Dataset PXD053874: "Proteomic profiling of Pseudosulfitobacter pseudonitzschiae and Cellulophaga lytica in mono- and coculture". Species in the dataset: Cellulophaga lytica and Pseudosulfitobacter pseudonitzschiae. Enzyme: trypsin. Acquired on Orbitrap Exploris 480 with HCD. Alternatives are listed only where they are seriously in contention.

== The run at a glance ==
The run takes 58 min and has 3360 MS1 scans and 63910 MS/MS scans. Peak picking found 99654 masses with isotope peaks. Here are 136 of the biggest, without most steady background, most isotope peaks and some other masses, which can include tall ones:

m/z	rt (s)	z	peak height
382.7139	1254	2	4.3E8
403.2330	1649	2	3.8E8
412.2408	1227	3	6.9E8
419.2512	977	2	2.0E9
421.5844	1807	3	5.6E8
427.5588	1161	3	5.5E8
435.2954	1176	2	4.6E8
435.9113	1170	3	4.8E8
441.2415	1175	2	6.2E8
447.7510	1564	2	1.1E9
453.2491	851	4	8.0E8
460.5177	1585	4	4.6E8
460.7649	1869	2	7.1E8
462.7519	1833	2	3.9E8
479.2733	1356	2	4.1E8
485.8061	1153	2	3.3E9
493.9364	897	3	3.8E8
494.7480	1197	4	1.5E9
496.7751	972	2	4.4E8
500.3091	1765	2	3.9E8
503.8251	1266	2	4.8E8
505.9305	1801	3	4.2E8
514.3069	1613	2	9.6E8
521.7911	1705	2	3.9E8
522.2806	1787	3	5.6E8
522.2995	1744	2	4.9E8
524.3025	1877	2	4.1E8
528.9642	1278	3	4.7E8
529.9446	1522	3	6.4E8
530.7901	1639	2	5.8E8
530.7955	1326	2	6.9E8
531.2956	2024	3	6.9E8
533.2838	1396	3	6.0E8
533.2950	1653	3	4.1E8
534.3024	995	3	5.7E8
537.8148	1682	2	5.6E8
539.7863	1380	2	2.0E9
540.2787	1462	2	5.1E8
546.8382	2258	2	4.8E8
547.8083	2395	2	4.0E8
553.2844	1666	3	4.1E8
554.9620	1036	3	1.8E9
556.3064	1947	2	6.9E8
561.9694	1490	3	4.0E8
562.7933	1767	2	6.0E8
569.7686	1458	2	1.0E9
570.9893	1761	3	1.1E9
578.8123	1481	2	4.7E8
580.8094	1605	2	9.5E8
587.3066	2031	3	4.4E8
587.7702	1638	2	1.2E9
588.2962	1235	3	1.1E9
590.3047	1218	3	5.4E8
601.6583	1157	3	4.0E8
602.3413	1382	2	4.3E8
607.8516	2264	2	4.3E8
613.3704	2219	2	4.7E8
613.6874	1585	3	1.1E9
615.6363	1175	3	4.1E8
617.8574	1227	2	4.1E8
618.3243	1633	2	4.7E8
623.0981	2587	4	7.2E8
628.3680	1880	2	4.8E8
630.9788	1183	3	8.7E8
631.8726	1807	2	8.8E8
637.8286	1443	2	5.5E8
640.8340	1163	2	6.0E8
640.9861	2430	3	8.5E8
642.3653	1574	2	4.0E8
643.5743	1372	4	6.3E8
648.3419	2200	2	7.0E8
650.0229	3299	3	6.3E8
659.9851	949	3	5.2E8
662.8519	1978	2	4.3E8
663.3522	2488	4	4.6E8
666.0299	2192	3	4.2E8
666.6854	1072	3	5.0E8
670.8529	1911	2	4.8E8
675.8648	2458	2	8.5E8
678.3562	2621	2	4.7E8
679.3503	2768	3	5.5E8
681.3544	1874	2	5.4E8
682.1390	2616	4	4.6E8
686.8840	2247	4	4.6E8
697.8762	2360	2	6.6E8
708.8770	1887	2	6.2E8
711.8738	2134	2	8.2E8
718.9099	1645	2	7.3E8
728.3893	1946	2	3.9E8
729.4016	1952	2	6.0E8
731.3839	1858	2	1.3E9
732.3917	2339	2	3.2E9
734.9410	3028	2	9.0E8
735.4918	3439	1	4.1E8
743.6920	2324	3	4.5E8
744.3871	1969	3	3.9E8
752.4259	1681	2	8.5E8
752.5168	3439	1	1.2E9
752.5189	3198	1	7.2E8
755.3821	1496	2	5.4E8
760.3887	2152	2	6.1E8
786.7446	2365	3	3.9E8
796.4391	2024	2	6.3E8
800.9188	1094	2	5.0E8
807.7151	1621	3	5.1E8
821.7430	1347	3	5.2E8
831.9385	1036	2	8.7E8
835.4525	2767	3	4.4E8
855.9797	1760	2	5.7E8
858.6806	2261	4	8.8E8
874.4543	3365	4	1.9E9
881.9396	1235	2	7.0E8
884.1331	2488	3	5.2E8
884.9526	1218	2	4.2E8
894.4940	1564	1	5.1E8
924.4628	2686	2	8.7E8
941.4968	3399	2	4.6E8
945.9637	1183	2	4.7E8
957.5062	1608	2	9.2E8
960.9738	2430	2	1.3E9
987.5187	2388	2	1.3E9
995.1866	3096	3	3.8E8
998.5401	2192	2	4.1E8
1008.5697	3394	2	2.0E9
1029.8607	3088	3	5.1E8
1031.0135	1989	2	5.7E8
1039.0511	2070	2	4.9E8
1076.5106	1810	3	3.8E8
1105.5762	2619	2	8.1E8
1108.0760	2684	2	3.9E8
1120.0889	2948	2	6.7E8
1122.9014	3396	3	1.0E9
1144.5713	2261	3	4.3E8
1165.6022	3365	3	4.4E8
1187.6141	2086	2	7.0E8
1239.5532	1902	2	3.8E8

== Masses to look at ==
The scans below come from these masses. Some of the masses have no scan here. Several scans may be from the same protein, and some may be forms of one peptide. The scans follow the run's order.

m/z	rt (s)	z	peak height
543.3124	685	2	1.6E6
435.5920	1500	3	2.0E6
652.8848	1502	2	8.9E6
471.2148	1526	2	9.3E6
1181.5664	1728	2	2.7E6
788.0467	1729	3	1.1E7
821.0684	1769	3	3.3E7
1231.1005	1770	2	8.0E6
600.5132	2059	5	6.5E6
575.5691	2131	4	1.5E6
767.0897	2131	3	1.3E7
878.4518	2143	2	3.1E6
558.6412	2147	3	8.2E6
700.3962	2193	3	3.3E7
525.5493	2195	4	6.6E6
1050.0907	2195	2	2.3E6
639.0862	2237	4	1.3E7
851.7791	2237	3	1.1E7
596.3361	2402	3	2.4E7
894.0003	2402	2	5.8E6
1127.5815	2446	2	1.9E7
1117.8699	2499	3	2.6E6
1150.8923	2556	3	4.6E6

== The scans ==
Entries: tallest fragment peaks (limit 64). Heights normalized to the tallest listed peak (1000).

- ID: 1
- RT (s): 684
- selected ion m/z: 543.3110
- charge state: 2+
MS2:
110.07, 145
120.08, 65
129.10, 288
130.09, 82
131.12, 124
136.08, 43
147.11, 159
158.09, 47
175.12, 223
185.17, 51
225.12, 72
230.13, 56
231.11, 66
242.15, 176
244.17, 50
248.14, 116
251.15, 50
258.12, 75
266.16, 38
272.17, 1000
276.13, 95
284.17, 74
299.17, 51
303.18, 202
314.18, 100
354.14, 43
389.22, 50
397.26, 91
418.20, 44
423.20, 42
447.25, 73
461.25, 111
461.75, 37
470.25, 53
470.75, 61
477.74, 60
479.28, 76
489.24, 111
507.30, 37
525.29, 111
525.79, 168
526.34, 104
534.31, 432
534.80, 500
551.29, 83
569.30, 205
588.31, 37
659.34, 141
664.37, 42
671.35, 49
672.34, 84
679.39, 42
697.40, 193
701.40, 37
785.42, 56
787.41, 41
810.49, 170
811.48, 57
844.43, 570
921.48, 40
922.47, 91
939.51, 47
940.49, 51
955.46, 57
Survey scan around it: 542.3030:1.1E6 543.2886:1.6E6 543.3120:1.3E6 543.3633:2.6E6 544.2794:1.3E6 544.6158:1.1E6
Ions assigned:
147.11,y1
284.17,y2
397.26,y3
569.30,y5
697.40,y6
810.49,y7
479.28,y8(2+)
276.13,b2
389.22,b3
939.51,b8
470.25,b8(2+)
129.10,y1-H2O
130.09,y1-NH3
266.16,y2-H2O
551.29,y5-H2O
679.39,y6-H2O
258.12,b2-H2O
671.35,b6-H2O
672.34,b6-NH3
785.42,b7-NH3
921.48,b8-H2O
922.47,b8-NH3
461.25,b8-H2O(2+)
461.75,b8-NH3(2+)
248.14,a2
534.31,precursor-H2O(2+)
534.80,precursor-NH3(2+)
251.15,LH internal
423.20,GDLH internal
110.07,imm H
120.08,imm F
470.75,b8(2+) iso1
Proposed sequence: QFIKGDLHK
Est. probability: 0.99
Protein: Nucleotide sugar dehydrogenase (Celly_1356, F0RHE2)
Probable second peptide in the scan: LQGQGIADQR/2 at m/z 543.29, with y1 175.12, b2 242.15, b3 299.17, y2 303.18, y3 418.20, y4 489.24, y6 659.34, y7 787.41, y8 844.43

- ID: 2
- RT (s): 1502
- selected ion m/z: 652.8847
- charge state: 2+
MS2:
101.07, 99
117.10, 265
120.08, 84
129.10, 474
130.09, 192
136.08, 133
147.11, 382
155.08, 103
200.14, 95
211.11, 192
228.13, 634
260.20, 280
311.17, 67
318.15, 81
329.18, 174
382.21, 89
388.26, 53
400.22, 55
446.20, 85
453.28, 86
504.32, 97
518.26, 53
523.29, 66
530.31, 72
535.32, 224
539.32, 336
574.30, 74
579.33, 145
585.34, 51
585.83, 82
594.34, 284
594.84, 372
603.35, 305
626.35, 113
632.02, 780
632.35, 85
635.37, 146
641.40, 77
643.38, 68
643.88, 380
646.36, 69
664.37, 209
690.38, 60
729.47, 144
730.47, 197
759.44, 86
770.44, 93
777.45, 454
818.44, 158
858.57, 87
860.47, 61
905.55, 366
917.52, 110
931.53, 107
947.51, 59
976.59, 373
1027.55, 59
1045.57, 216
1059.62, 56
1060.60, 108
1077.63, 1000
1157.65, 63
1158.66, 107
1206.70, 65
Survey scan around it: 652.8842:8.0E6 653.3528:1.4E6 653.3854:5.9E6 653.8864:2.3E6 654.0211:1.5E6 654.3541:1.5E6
Ions assigned:
147.11,y1
260.20,y2
388.26,y3
535.32,y4
664.37,y5
777.45,y6
905.55,y7
453.28,y7(2+)
976.59,y8
1077.63,y9
539.32,y9(2+)
603.35,y10(2+)
228.13,b2
329.18,b3
400.22,b4
641.40,b6
770.44,b7
917.52,b8
1045.57,b9
523.29,b9(2+)
1158.66,b10
129.10,y1-H2O
130.09,y1-NH3
646.36,y5-H2O
759.44,y6-H2O
1059.62,y9-H2O
1060.60,y9-NH3
530.31,y9-H2O(2+)
594.34,y10-H2O(2+)
594.84,y10-NH3(2+)
211.11,b2-NH3
311.17,b3-H2O
382.21,b4-H2O
1027.55,b9-H2O
200.14,a2
643.88,precursor-H2O(2+)
518.26,LEFQ internal
101.07,imm Q
120.08,imm F
Proposed sequence: VQTAKLEFQIK
Est. probability: 0.99
Protein: Nucleotide sugar dehydrogenase (Celly_1356, F0RHE2)

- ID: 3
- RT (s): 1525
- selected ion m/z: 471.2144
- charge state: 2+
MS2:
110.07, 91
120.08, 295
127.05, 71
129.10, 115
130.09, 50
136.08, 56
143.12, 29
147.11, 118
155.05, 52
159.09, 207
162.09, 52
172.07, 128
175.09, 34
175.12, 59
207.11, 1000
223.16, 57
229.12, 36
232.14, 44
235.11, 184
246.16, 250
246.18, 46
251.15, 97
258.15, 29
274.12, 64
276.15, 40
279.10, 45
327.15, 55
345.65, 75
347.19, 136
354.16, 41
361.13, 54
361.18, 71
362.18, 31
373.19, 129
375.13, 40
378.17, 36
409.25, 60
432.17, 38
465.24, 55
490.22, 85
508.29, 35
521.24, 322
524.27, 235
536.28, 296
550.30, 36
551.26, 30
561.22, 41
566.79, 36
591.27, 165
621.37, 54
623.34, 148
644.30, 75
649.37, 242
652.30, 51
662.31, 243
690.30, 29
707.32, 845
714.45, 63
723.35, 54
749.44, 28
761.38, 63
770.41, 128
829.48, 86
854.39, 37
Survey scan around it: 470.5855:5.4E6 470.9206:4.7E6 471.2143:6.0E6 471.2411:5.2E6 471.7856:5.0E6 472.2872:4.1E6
Ions assigned:
147.11,y1
276.15,y2
347.19,y3
521.24,y4
707.32,y5
354.16,y5(2+)
854.39,y6
235.11,b2
129.10,y1-H2O
130.09,y1-NH3
258.15,y2-H2O
690.30,y5-NH3
345.65,y5-NH3(2+)
207.11,a2
361.13,WC[+71.0371] internal
432.17,WC[+71.0371]A internal
561.22,WC[+71.0371]AE internal
120.08,imm F
159.09,imm W
Proposed sequence: SFWC[+71.0371]AEK
Est. probability: 0.90
Protein: Nucleotide sugar dehydrogenase (Celly_1356, F0RHE2)
Probable second peptide in the scan: HLVDALVATEDAR/3 at m/z 470.59, with y1 175.12, y2 246.16, b2 251.15, y3 361.18, b4 465.24, y4 490.22, b5 536.28, y5 591.27, b6 649.37, y6 662.31, y7 761.38

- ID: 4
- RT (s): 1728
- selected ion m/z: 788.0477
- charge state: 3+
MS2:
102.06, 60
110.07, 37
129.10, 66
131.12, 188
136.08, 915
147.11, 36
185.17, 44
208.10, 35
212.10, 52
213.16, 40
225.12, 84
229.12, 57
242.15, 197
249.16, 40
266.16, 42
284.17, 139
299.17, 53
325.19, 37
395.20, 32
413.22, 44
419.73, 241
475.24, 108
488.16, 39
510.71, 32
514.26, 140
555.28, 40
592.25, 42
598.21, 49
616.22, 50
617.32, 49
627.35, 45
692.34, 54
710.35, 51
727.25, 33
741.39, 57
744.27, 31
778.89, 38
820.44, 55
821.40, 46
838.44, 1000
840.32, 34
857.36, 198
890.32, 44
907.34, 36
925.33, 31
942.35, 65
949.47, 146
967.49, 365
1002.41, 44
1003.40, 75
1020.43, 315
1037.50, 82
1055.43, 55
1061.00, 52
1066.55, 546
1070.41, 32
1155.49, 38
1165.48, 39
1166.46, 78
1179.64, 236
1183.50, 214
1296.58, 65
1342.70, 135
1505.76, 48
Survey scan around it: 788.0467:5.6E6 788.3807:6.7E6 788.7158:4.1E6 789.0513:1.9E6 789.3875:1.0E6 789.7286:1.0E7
Ions assigned:
147.11,y1
284.17,y2
413.22,y3
514.26,y4
627.35,y5
741.39,y6
838.44,y7
419.73,y7(2+)
967.49,y8
1066.55,y9
1179.64,y10
1342.70,y11
1505.76,y12
1061.00,y18(2+)
242.15,b2
299.17,b3
857.36,b8
1020.43,b9
1183.50,b10
1296.58,b11
129.10,y1-H2O
266.16,y2-H2O
395.20,y3-H2O
820.44,y7-H2O
949.47,y8-H2O
475.24,y8-H2O(2+)
225.12,b2-NH3
1002.41,b9-H2O
1003.40,b9-NH3
1165.48,b10-H2O
1166.46,b10-NH3
1155.49,a10
185.17,IV-CO internal
212.10,PN internal
213.16,IV internal
229.12,VE internal
325.19,PNI internal
488.16,NDEE internal
555.28,PNITE internal
692.34,PNITEH internal
102.06,imm E
110.07,imm H
136.08,imm Y
Proposed sequence: LQGANDEEYYIVEPNITEHK
Est. probability: 0.99
Protein: Nucleotide sugar dehydrogenase (Celly_1356, F0RHE2)

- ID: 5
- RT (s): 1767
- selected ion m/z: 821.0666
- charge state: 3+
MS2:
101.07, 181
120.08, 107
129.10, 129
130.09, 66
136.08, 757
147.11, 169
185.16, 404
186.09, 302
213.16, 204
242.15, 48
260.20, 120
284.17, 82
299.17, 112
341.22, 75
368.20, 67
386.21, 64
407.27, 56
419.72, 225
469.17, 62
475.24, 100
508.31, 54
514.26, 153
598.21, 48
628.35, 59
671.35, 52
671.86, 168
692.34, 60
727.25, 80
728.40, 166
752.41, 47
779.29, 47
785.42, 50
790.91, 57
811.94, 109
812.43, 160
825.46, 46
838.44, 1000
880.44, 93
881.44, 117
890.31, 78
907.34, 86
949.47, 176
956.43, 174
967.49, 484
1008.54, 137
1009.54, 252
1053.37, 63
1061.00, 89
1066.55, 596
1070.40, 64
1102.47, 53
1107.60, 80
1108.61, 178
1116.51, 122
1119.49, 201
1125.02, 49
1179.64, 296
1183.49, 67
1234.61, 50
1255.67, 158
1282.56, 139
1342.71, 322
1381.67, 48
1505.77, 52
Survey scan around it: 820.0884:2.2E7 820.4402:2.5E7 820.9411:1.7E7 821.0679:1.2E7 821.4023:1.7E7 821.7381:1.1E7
Compared with scan 4, this peptide measures about 99.06 Da heavier. Recurring here: that scan's y7, y7(2+), y8, y9, y10, y11, y12 and y18(2+). Shifted by that mass: scan 4's b8 to 956.43 (b9 here), b9 to 1119.49 (b10 here), b10 to 1282.56 (b11 here).
Ions assigned:
147.11,y1
284.17,y2
514.26,y4
838.44,y7
419.72,y7(2+)
967.49,y8
1066.55,y9
1179.64,y10
1342.71,y11
671.86,y11(2+)
1505.77,y12
1061.00,y18(2+)
1125.02,y19(2+)
213.16,b2
341.22,b3
956.43,b9
1119.49,b10
1282.56,b11
129.10,y1-H2O
130.09,y1-NH3
949.47,y8-H2O
475.24,y8-H2O(2+)
1116.51,y19-NH3(2+)
1102.47,b10-NH3
185.16,a2
242.15,LQ internal
692.34,PNITEH internal
101.07,imm Q
136.08,imm Y
Proposed sequence: VLQGANDEEYYIVEPNITEHK
Est. probability: 0.99
Protein: Nucleotide sugar dehydrogenase (Celly_1356, F0RHE2)
Probable second peptide in the scan: ANLSFVKENETFLK/2 at m/z 820.44, with b2 186.09, y2 260.20, b3 299.17, b4 386.21, y3 407.27, y4 508.31, y7 880.44, y8 1008.54, y9 1107.60

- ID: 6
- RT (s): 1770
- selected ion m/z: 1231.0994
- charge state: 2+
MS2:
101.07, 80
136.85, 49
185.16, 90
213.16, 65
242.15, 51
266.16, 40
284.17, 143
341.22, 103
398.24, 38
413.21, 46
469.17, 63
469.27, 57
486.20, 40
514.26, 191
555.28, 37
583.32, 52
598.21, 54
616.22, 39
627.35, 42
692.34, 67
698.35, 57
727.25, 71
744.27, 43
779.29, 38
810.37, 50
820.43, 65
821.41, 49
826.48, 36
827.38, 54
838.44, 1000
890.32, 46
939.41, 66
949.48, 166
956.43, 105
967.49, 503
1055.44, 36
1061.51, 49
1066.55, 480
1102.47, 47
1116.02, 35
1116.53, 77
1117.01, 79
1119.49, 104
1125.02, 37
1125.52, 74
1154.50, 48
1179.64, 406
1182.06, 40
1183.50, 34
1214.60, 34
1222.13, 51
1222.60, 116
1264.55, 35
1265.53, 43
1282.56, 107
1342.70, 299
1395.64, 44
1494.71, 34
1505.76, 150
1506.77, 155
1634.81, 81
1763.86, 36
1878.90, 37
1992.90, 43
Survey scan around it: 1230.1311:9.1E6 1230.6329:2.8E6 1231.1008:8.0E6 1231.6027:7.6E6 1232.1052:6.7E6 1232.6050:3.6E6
Same neutral mass as scan 5, at another charge and at about the same time. Recurring here: that scan's y4, y7, y8, y9, y10, y11, y12 and y19(2+).
Ions assigned:
284.17,y2
413.21,y3
514.26,y4
627.35,y5
838.44,y7
967.49,y8
1066.55,y9
1179.64,y10
1342.70,y11
1505.76,y12
1634.81,y13
1763.86,y14
1878.90,y15
1992.90,y16
1125.02,y19(2+)
213.16,b2
341.22,b3
398.24,b4
469.27,b5
583.32,b6
698.35,b7
827.38,b8
956.43,b9
1119.49,b10
1282.56,b11
1395.64,b12
1494.71,b13
266.16,y2-H2O
820.43,y7-H2O
821.41,y7-NH3
949.48,y8-H2O
1116.02,y19-H2O(2+)
810.37,b8-NH3
939.41,b9-NH3
1102.47,b10-NH3
1264.55,b11-H2O
1265.53,b11-NH3
185.16,a2
1222.60,precursor-NH3(2+)
242.15,LQ internal
555.28,PNITE internal
692.34,PNITEH internal
101.07,imm Q
1116.53,y19-H2O(2+) iso1
1125.52,y19(2+) iso1
1506.77,y12 iso1
Proposed sequence: VLQGANDEEYYIVEPNITEHK
Est. probability: 0.99
Protein: Nucleotide sugar dehydrogenase (Celly_1356, F0RHE2)

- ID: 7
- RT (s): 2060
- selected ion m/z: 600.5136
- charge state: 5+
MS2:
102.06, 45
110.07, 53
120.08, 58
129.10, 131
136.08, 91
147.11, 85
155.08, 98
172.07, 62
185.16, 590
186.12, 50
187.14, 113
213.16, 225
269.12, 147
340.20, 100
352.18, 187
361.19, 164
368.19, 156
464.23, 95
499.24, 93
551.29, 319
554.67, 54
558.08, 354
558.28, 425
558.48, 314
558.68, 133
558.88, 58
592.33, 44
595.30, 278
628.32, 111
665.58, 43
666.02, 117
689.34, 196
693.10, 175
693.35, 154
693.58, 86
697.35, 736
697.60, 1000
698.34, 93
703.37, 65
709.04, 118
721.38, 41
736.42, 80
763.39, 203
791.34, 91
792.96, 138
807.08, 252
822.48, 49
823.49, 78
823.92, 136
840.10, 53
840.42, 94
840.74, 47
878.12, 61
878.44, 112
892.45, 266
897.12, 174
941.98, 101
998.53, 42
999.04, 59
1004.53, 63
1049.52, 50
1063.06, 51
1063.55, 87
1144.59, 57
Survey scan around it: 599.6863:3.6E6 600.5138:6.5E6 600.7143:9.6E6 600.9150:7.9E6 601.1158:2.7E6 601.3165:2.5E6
Ions assigned:
147.11,y1
464.23,y4
592.33,y5
721.38,y6
361.19,y6(2+)
1049.52,y10
823.92,y15(2+)
892.45,y16(2+)
595.30,y16(3+)
941.98,y17(2+)
628.32,y17(3+)
998.53,y18(2+)
666.02,y18(3+)
1063.06,y19(2+)
709.04,y19(3+)
1144.59,y20(2+)
763.39,y20(3+)
807.08,y21(3+)
840.10,y22(3+)
878.12,y23(3+)
897.12,y24(3+)
558.08,y25(5+)
213.16,b2
129.10,y1-H2O
703.37,y6-H2O
352.18,y6-H2O(2+)
185.16,a2
269.12,PGN internal
368.19,PGNV internal
499.24,PGNVM internal
102.06,imm E
110.07,imm H
136.08,imm Y
558.28,y25(5+) iso1
558.48,y25(5+) iso2
558.68,y25(5+) iso3
999.04,y18(2+) iso1
Proposed sequence: VLPGNVMYELVHNDRVIGGVDEKSTEK
Est. probability: 0.99
Protein: Nucleotide sugar dehydrogenase (Celly_1356, F0RHE2)

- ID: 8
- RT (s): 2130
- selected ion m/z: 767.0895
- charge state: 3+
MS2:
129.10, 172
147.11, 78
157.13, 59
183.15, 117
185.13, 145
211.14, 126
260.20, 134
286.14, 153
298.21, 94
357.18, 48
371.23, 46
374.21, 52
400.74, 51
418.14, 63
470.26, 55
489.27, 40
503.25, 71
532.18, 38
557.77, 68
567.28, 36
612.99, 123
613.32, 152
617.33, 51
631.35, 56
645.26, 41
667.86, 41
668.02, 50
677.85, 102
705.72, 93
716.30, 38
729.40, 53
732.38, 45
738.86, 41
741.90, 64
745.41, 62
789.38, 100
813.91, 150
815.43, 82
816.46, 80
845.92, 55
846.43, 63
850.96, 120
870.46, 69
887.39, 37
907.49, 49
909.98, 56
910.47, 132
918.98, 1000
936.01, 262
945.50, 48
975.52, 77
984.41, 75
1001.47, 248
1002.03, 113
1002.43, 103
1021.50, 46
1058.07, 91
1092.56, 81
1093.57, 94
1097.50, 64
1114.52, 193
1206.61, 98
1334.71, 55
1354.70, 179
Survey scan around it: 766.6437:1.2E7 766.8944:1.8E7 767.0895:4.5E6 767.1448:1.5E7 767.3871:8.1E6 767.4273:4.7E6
Ions assigned:
147.11,y1
400.74,y7(2+)
1354.70,y12
677.85,y12(2+)
741.90,y13(2+)
815.43,y14(2+)
850.96,y15(2+)
907.49,y16(2+)
936.01,y17(2+)
668.02,y18(3+)
1058.07,y19(2+)
705.72,y19(3+)
729.40,y20(3+)
185.13,b2
298.21,b3
129.10,y1-H2O
157.13,a2
Proposed sequence: IALMGLAFKPNIDDLRESPAK
Est. probability: 0.99
Protein: Nucleotide sugar dehydrogenase (Celly_1356, F0RHE2)

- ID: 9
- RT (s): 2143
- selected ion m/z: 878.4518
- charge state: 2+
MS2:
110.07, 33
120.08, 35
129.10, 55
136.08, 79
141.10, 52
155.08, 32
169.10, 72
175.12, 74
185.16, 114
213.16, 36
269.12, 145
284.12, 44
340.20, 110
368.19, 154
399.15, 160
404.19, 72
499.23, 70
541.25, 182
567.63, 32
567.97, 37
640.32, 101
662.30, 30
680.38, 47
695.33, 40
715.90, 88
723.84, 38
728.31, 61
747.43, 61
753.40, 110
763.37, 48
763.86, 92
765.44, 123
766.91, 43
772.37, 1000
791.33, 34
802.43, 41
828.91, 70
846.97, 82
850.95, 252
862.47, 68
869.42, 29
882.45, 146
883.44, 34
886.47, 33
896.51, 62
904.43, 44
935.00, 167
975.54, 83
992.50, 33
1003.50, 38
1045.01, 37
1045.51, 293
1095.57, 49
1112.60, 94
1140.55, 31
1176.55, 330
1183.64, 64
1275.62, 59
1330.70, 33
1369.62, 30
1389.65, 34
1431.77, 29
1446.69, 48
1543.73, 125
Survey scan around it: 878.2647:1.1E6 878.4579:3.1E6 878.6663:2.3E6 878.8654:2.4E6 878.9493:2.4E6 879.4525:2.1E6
Ions assigned:
175.12,y1
404.19,y3
541.25,y4
640.32,y5
753.40,y6
882.45,y7
1045.51,y8
1176.55,y9
1275.62,y10
1389.65,y11
695.33,y11(2+)
1446.69,y12
723.84,y12(2+)
1543.73,y13
772.37,y13(2+)
828.91,y14(2+)
213.16,b2
763.37,y13-H2O(2+)
763.86,y13-NH3(2+)
185.16,a2
155.08,PG internal
269.12,PGN internal
368.19,PGNV internal
499.23,PGNVM internal
662.30,PGNVMY internal
110.07,imm H
136.08,imm Y
Proposed sequence: VLPGNVMYELVHNDR
Est. probability: 0.99
Protein: Nucleotide sugar dehydrogenase (Celly_1356, F0RHE2)

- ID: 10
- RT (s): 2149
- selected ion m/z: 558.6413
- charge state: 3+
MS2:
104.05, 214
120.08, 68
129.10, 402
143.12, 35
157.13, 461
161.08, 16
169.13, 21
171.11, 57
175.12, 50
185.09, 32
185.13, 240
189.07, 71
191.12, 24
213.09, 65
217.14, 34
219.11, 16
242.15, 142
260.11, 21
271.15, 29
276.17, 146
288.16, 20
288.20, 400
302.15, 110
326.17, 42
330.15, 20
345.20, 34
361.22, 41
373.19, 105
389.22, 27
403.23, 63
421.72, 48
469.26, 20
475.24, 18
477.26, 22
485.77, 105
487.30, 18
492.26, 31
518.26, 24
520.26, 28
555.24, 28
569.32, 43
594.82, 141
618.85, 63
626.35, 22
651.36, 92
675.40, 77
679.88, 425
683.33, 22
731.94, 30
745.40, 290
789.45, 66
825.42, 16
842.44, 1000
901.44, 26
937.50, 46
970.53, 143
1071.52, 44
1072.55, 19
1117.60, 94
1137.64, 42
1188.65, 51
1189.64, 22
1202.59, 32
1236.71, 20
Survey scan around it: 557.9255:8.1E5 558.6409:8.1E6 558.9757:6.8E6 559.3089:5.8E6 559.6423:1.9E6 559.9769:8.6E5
Ions assigned:
175.12,y1
288.20,y2
403.23,y3
518.26,y4
842.44,y7
421.72,y7(2+)
970.53,y8
485.77,y8(2+)
1117.60,y9
1188.65,y10
594.82,y10(2+)
651.36,y11(2+)
679.88,y12(2+)
185.13,b2
373.19,b4
825.42,y7-NH3
477.26,y8-NH3(2+)
157.13,a2
345.20,a4
143.12,GL-CO internal
161.08,MG-CO internal
171.11,GL internal
189.07,MG internal
191.12,AF-CO internal
219.11,AF internal
242.15,GLA internal
276.17,FK internal
302.15,LMG internal
389.22,GLAF internal
555.24,PNIDD internal
104.05,imm M
120.08,imm F
Proposed sequence: ALMGLAFKPNIDDLR
Est. probability: 0.99
Protein: Nucleotide sugar dehydrogenase (Celly_1356, F0RHE2)

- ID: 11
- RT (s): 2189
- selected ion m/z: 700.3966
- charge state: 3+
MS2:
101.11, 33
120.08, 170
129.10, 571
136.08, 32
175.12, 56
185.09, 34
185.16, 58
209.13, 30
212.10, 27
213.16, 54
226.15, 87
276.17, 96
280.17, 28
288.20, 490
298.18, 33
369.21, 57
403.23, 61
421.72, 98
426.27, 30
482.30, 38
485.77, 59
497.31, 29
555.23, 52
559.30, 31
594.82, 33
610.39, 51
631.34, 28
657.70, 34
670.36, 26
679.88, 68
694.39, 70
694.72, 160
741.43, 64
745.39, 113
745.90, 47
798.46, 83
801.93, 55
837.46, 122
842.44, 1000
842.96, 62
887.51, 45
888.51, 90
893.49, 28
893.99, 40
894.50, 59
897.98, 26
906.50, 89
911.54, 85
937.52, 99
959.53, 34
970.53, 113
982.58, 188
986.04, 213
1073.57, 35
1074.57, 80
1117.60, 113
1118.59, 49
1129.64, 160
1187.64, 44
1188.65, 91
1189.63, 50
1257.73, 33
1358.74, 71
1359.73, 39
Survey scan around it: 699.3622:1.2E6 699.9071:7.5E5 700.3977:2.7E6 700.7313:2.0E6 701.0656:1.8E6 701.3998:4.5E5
Compared with scan 10, this peptide measures about 425.27 Da heavier. Shared peaks include that scan's y7, y7(2+), y8, y8(2+), y9, y10, y10(2+) and y12(2+). Shifted by that mass: scan 10's b2 to 610.39 (b6 here), b4 to 798.46 (b8 here).
Ions assigned:
175.12,y1
288.20,y2
403.23,y3
631.34,y5
745.39,y6
842.44,y7
421.72,y7(2+)
970.53,y8
485.77,y8(2+)
1117.60,y9
559.30,y9(2+)
1188.65,y10
594.82,y10(2+)
1358.74,y12
679.88,y12(2+)
801.93,y14(2+)
837.46,y15(2+)
893.99,y16(2+)
937.52,y17(2+)
986.04,y18(2+)
657.70,y18(3+)
226.15,b2
426.27,b4
497.31,b5
610.39,b6
741.43,b7
798.46,b8
911.54,b9
982.58,b10
1129.64,b11
1257.73,b12
906.50,b17(2+)
209.13,b2-NH3
897.98,b17-NH3(2+)
101.11,a1
694.39,precursor-H2O(3+)
694.72,precursor-NH3(3+)
185.09,PS internal
212.10,PN internal
276.17,FK internal
280.17,PSI-H2O internal
298.18,PSI internal
369.21,PSIA internal
482.30,PSIAL internal
120.08,imm F
894.50,y16(2+) iso1
Proposed sequence: KPSIALMGLAFKPNIDDLR
Est. probability: 0.99
Protein: Nucleotide sugar dehydrogenase (Celly_1356, F0RHE2)

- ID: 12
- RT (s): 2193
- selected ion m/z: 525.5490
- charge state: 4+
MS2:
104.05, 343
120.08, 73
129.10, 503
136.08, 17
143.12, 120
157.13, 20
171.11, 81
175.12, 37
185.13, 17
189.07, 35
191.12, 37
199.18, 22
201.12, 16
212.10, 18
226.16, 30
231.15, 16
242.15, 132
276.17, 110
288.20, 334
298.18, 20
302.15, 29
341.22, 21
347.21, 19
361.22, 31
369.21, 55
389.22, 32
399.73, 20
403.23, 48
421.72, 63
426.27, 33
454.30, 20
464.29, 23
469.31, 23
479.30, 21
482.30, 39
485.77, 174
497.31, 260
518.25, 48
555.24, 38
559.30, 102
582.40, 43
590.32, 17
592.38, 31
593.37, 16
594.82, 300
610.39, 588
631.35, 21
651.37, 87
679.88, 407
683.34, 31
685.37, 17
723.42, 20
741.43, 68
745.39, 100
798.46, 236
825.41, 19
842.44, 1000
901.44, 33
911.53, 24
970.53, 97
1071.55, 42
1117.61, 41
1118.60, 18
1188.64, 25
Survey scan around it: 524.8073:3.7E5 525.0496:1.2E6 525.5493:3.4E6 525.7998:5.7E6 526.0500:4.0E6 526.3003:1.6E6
Same neutral mass as scan 11, in a different charge state and at about the same time. The peaks in common include that scan's y7(2+), y8, y8(2+), y9, y9(2+), y10, y10(2+) and y12(2+).
Ions assigned:
175.12,y1
288.20,y2
403.23,y3
518.25,y4
631.35,y5
842.44,y7
421.72,y7(2+)
970.53,y8
485.77,y8(2+)
1117.61,y9
559.30,y9(2+)
1188.64,y10
594.82,y10(2+)
651.37,y11(2+)
679.88,y12(2+)
226.16,b2
426.27,b4
497.31,b5
610.39,b6
741.43,b7
798.46,b8
399.73,b8(2+)
911.53,b9
825.41,y7-NH3
479.30,b5-H2O
592.38,b6-H2O
723.42,b7-H2O
469.31,a5
582.40,a6
143.12,GL-CO internal
157.13,IA-CO internal
171.11,GL internal
185.13,IA internal
189.07,MG internal
201.12,SI internal
212.10,PN internal
242.15,GLA internal
276.17,FK internal
298.18,PSI internal
302.15,LMG internal
347.21,AFK internal
369.21,PSIA internal
389.22,GLAF internal
555.24,PNIDD internal
104.05,imm M
120.08,imm F
Proposed sequence: KPSIALMGLAFKPNIDDLR
Est. probability: 0.99
Protein: Nucleotide sugar dehydrogenase (Celly_1356, F0RHE2)

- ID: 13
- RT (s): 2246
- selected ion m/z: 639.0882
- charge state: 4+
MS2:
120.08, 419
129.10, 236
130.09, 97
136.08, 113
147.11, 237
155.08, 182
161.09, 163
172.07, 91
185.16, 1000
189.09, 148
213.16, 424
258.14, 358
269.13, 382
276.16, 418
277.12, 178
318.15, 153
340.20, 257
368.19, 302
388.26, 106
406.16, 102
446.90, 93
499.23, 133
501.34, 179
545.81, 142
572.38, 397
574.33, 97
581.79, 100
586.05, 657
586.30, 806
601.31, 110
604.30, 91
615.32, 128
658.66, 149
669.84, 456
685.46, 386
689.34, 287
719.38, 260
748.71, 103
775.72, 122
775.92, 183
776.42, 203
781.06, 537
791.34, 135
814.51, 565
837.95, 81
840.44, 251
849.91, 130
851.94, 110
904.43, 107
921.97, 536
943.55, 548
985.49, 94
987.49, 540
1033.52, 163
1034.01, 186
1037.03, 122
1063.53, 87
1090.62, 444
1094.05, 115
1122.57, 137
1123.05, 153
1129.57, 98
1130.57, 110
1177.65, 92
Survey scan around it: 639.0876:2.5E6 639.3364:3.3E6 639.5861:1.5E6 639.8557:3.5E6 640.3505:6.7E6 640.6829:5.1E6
Compared with scan 7, the neutral mass is about 445.21 Da lighter. Recurring here: scan 7's b2 and y1. Shifted by that mass, divided by the ion's charge: that scan's y10 to 604.30 (y6 here), y15(2+) to 601.31 (y11(2+) here), y16(2+) to 669.84 (y12(2+) here), y16(3+) to 446.90 (y12(3+) here), y17(2+) to 719.38 (y13(2+) here).
Ions assigned:
147.11,y1
276.16,y2
604.30,y6
601.31,y11(2+)
669.84,y12(2+)
446.90,y12(3+)
719.38,y13(2+)
775.92,y14(2+)
840.44,y15(2+)
921.97,y16(2+)
987.49,y17(2+)
658.66,y17(3+)
1037.03,y18(2+)
1094.05,y19(2+)
1122.57,y20(2+)
748.71,y20(3+)
781.06,y21(3+)
586.05,y21(4+)
213.16,b2
129.10,y1-H2O
130.09,y1-NH3
258.14,y2-H2O
985.49,b9-H2O
1130.57,b21-H2O(2+)
185.16,a2
155.08,PG internal
172.07,GN internal
269.13,PGN internal
368.19,PGNV internal
499.23,PGNVM internal
136.08,imm Y
586.30,y21(4+) iso1
776.42,y14(2+) iso1
Proposed sequence: VLPGNVMYELVHNDRVIGGVDEK
Est. probability: 0.99
Protein: Nucleotide sugar dehydrogenase (Celly_1356, F0RHE2)

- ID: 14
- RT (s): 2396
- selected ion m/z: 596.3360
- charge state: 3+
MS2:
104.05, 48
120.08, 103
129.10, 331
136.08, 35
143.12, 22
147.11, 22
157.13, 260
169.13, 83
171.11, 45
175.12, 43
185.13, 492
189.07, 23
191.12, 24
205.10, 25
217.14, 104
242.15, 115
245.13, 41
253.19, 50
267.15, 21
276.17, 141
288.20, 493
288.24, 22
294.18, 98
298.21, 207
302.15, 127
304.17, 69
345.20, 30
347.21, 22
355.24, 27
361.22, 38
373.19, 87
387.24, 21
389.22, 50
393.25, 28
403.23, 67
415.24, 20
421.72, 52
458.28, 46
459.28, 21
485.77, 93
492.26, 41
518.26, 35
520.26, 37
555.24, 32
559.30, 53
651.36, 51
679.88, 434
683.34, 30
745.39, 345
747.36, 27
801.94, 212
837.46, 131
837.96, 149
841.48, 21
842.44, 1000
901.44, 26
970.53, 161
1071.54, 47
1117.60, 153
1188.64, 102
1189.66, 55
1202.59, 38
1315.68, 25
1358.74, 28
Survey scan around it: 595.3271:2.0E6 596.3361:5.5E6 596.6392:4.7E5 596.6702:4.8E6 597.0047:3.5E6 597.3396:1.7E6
Against scan 10, this peptide measures about 113.08 Da heavier. The peaks in common include scan 10's y7, y7(2+), y8, y8(2+), y9, y10, y11(2+) and y12(2+). Shifted by that mass: scan 10's b2 to 298.21 (b3 here).
Ions assigned:
175.12,y1
288.20,y2
403.23,y3
518.26,y4
373.19,y6(2+)
842.44,y7
421.72,y7(2+)
970.53,y8
485.77,y8(2+)
1117.60,y9
559.30,y9(2+)
1188.64,y10
651.36,y11(2+)
1358.74,y12
679.88,y12(2+)
801.94,y14(2+)
837.46,y15(2+)
185.13,b2
298.21,b3
157.13,a2
143.12,GL-CO internal
171.11,GL internal
189.07,MG internal
217.14,LM-CO internal
242.15,GLA internal
245.13,LM internal
276.17,FK internal
302.15,LMG internal
347.21,AFK internal
389.22,GLAF internal
415.24,LMGL internal
555.24,PNIDD internal
104.05,imm M
120.08,imm F
837.96,y15(2+) iso1
Proposed sequence: IALMGLAFKPNIDDLR
Est. probability: 0.99
Protein: Nucleotide sugar dehydrogenase (Celly_1356, F0RHE2)

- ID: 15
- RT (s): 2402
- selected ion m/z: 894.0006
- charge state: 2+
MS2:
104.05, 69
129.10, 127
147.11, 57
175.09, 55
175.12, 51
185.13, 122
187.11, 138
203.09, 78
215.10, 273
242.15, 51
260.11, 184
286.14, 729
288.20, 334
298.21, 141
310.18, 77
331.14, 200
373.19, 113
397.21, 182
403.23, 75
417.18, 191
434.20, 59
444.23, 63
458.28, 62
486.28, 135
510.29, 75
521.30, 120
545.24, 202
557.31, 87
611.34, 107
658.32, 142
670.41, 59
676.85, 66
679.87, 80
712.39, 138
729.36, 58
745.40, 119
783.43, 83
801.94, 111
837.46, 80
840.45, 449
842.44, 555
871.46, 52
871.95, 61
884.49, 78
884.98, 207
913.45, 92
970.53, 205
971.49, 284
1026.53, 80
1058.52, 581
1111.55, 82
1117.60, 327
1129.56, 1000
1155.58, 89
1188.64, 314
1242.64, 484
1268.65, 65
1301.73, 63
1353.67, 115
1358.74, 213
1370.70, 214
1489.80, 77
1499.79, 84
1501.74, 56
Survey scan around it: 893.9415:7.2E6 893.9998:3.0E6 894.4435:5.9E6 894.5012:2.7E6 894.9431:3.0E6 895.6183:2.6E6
Same neutral mass as scan 14, in a different charge state and at about the same time. Recurring here: that scan's y7, y8, y9, y10, y12, y12(2+), y14(2+) and y15(2+).
Ions assigned:
175.12,y1
288.20,y2
403.23,y3
842.44,y7
970.53,y8
1117.60,y9
1188.64,y10
1301.73,y11
1358.74,y12
679.87,y12(2+)
1489.80,y13
745.40,y13(2+)
801.94,y14(2+)
837.46,y15(2+)
185.13,b2
298.21,b3
486.28,b5
670.41,b7
1499.79,b14
458.28,a5
884.98,precursor-H2O(2+)
242.15,GLA internal
373.19,ALMG internal
104.05,imm M
Proposed sequence: IALMGLAFKPNIDDLR
Est. probability: 0.99
Protein: Nucleotide sugar dehydrogenase (Celly_1356, F0RHE2)

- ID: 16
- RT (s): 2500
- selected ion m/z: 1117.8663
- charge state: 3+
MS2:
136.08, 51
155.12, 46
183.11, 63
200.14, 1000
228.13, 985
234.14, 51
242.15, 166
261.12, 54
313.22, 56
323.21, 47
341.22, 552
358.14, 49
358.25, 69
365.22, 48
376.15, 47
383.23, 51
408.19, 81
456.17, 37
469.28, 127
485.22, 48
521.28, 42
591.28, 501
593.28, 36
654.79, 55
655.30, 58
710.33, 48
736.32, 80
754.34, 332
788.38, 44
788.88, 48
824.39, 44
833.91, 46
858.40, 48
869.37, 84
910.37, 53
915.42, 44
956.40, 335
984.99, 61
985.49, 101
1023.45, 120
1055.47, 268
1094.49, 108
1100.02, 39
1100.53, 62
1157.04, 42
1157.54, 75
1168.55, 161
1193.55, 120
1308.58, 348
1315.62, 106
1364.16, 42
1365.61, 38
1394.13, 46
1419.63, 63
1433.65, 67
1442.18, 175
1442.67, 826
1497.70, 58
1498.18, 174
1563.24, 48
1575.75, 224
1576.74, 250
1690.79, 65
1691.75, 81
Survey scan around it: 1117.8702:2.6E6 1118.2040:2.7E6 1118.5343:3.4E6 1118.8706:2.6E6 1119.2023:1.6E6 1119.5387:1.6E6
Ions assigned:
234.14,y2
591.28,y5
754.34,y6
869.37,y7
956.40,y8
1055.47,y9
1168.55,y10
1315.62,y11
1575.75,y13
788.38,y13(2+)
228.13,b2
341.22,b3
469.28,b4
1433.65,y26-NH3(2+)
323.21,b3-H2O
200.14,a2
313.22,a3
242.15,LQ internal
261.12,PY internal
358.14,PME internal
376.15,DPY internal
408.19,PYF internal
485.22,PGC[+71.0371]GV internal
521.28,PYFI internal
136.08,imm Y
788.88,y13(2+) iso1
1576.74,y13 iso1
Proposed sequence: NILQPGC[+71.0371]GVGGHC[+71.0371]IAVDPYFIVSDYPMESK
Est. probability: 0.90
Protein: Nucleotide sugar dehydrogenase (Celly_1356, F0RHE2)

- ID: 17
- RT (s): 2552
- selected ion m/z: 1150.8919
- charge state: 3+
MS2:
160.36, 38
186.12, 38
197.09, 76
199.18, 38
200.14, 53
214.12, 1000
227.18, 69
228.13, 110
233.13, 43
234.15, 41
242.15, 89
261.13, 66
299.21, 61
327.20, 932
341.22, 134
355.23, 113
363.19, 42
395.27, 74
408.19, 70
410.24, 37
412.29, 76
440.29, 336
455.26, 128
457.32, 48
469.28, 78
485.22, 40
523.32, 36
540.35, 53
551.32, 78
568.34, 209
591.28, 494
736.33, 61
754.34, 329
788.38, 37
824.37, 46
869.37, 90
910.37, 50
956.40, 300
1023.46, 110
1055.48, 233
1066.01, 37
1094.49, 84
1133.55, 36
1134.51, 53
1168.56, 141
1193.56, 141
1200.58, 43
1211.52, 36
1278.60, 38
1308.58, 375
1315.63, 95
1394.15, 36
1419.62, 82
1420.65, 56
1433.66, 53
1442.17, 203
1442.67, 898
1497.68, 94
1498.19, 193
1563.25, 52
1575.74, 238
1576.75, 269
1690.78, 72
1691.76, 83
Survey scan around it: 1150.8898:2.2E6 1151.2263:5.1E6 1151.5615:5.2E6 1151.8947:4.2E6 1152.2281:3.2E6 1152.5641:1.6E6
Compared with scan 16, this peptide measures about 99.08 Da heavier. Recurring here: that scan's y6, y7, y8, y9, y10, y11, y13 and y13(2+). Shifted by that mass: scan 16's b2 to 327.20 (b3 here), b3 to 440.29 (b4 here), b4 to 568.34 (b5 here).
Ions assigned:
234.15,y2
363.19,y3
591.28,y5
754.34,y6
869.37,y7
956.40,y8
1055.48,y9
1168.56,y10
1315.63,y11
1575.74,y13
788.38,y13(2+)
1690.78,y14
1442.17,y26(2+)
214.12,b2
327.20,b3
440.29,b4
568.34,b5
736.33,y6-H2O
1134.51,y19-NH3(2+)
1497.68,y27-NH3(2+)
197.09,b2-NH3
551.32,b5-NH3
1133.55,b21-NH3(2+)
186.12,a2
299.21,a3
412.29,a4
540.35,a5
199.18,IL-CO internal
200.14,NI-CO internal
227.18,IL internal
228.13,NI internal
233.13,PY-CO internal
242.15,LQ internal
261.13,PY internal
341.22,NIL internal
355.23,ILQ internal
408.19,PYF internal
469.28,NILQ internal
485.22,PGC[+71.0371]GV internal
1498.19,y27-NH3(2+) iso1
1576.75,y13 iso1
Proposed sequence: VNILQPGC[+71.0371]GVGGHC[+71.0371]IAVDPYFIVSDYPMESK
Est. probability: 0.90
Protein: Nucleotide sugar dehydrogenase (Celly_1356, F0RHE2)

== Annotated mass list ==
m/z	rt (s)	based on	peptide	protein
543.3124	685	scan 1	QFIKGDLHK	Nucleotide sugar dehydrogenase (F0RHE2)
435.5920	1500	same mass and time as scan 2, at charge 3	VQTAKLEFQIK	Nucleotide sugar dehydrogenase (F0RHE2)
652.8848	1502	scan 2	VQTAKLEFQIK	Nucleotide sugar dehydrogenase (F0RHE2)
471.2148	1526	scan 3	SFWC[+71.0371]AEK	Nucleotide sugar dehydrogenase (F0RHE2)
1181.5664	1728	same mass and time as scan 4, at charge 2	LQGANDEEYYIVEPNITEHK	Nucleotide sugar dehydrogenase (F0RHE2)
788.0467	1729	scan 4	LQGANDEEYYIVEPNITEHK	Nucleotide sugar dehydrogenase (F0RHE2)
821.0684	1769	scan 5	VLQGANDEEYYIVEPNITEHK	Nucleotide sugar dehydrogenase (F0RHE2)
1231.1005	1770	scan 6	VLQGANDEEYYIVEPNITEHK	Nucleotide sugar dehydrogenase (F0RHE2)
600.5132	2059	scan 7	VLPGNVMYELVHNDRVIGGVDEKSTEK	Nucleotide sugar dehydrogenase (F0RHE2)
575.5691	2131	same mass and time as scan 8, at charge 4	IALMGLAFKPNIDDLRESPAK	Nucleotide sugar dehydrogenase (F0RHE2)
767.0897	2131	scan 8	IALMGLAFKPNIDDLRESPAK	Nucleotide sugar dehydrogenase (F0RHE2)
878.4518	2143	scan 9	VLPGNVMYELVHNDR	Nucleotide sugar dehydrogenase (F0RHE2)
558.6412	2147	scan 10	ALMGLAFKPNIDDLR	Nucleotide sugar dehydrogenase (F0RHE2)
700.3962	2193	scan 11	KPSIALMGLAFKPNIDDLR	Nucleotide sugar dehydrogenase (F0RHE2)
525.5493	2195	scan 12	KPSIALMGLAFKPNIDDLR	Nucleotide sugar dehydrogenase (F0RHE2)
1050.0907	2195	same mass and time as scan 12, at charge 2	KPSIALMGLAFKPNIDDLR	Nucleotide sugar dehydrogenase (F0RHE2)
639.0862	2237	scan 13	VLPGNVMYELVHNDRVIGGVDEK	Nucleotide sugar dehydrogenase (F0RHE2)
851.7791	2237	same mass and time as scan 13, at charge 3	VLPGNVMYELVHNDRVIGGVDEK	Nucleotide sugar dehydrogenase (F0RHE2)
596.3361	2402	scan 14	IALMGLAFKPNIDDLR	Nucleotide sugar dehydrogenase (F0RHE2)
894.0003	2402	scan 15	IALMGLAFKPNIDDLR	Nucleotide sugar dehydrogenase (F0RHE2)
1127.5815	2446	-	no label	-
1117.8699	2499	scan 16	NILQPGC[+71.0371]GVGGHC[+71.0371]IAVDPYFIVSDYPMESK	Nucleotide sugar dehydrogenase (F0RHE2)
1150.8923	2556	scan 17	VNILQPGC[+71.0371]GVGGHC[+71.0371]IAVDPYFIVSDYPMESK	Nucleotide sugar dehydrogenase (F0RHE2)

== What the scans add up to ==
- Scans 1, 2, 3, 4, 5, 6, 7, 8, 9, 10, 11, 12, 13, 14, 15, 16 and 17: 14 peptides of Nucleotide sugar dehydrogenase (Celly_1356, F0RHE2). These scans cover residues 154-180, 187-195, 246-276, 289-306, 310-333 and 339-359 of its 403 residues.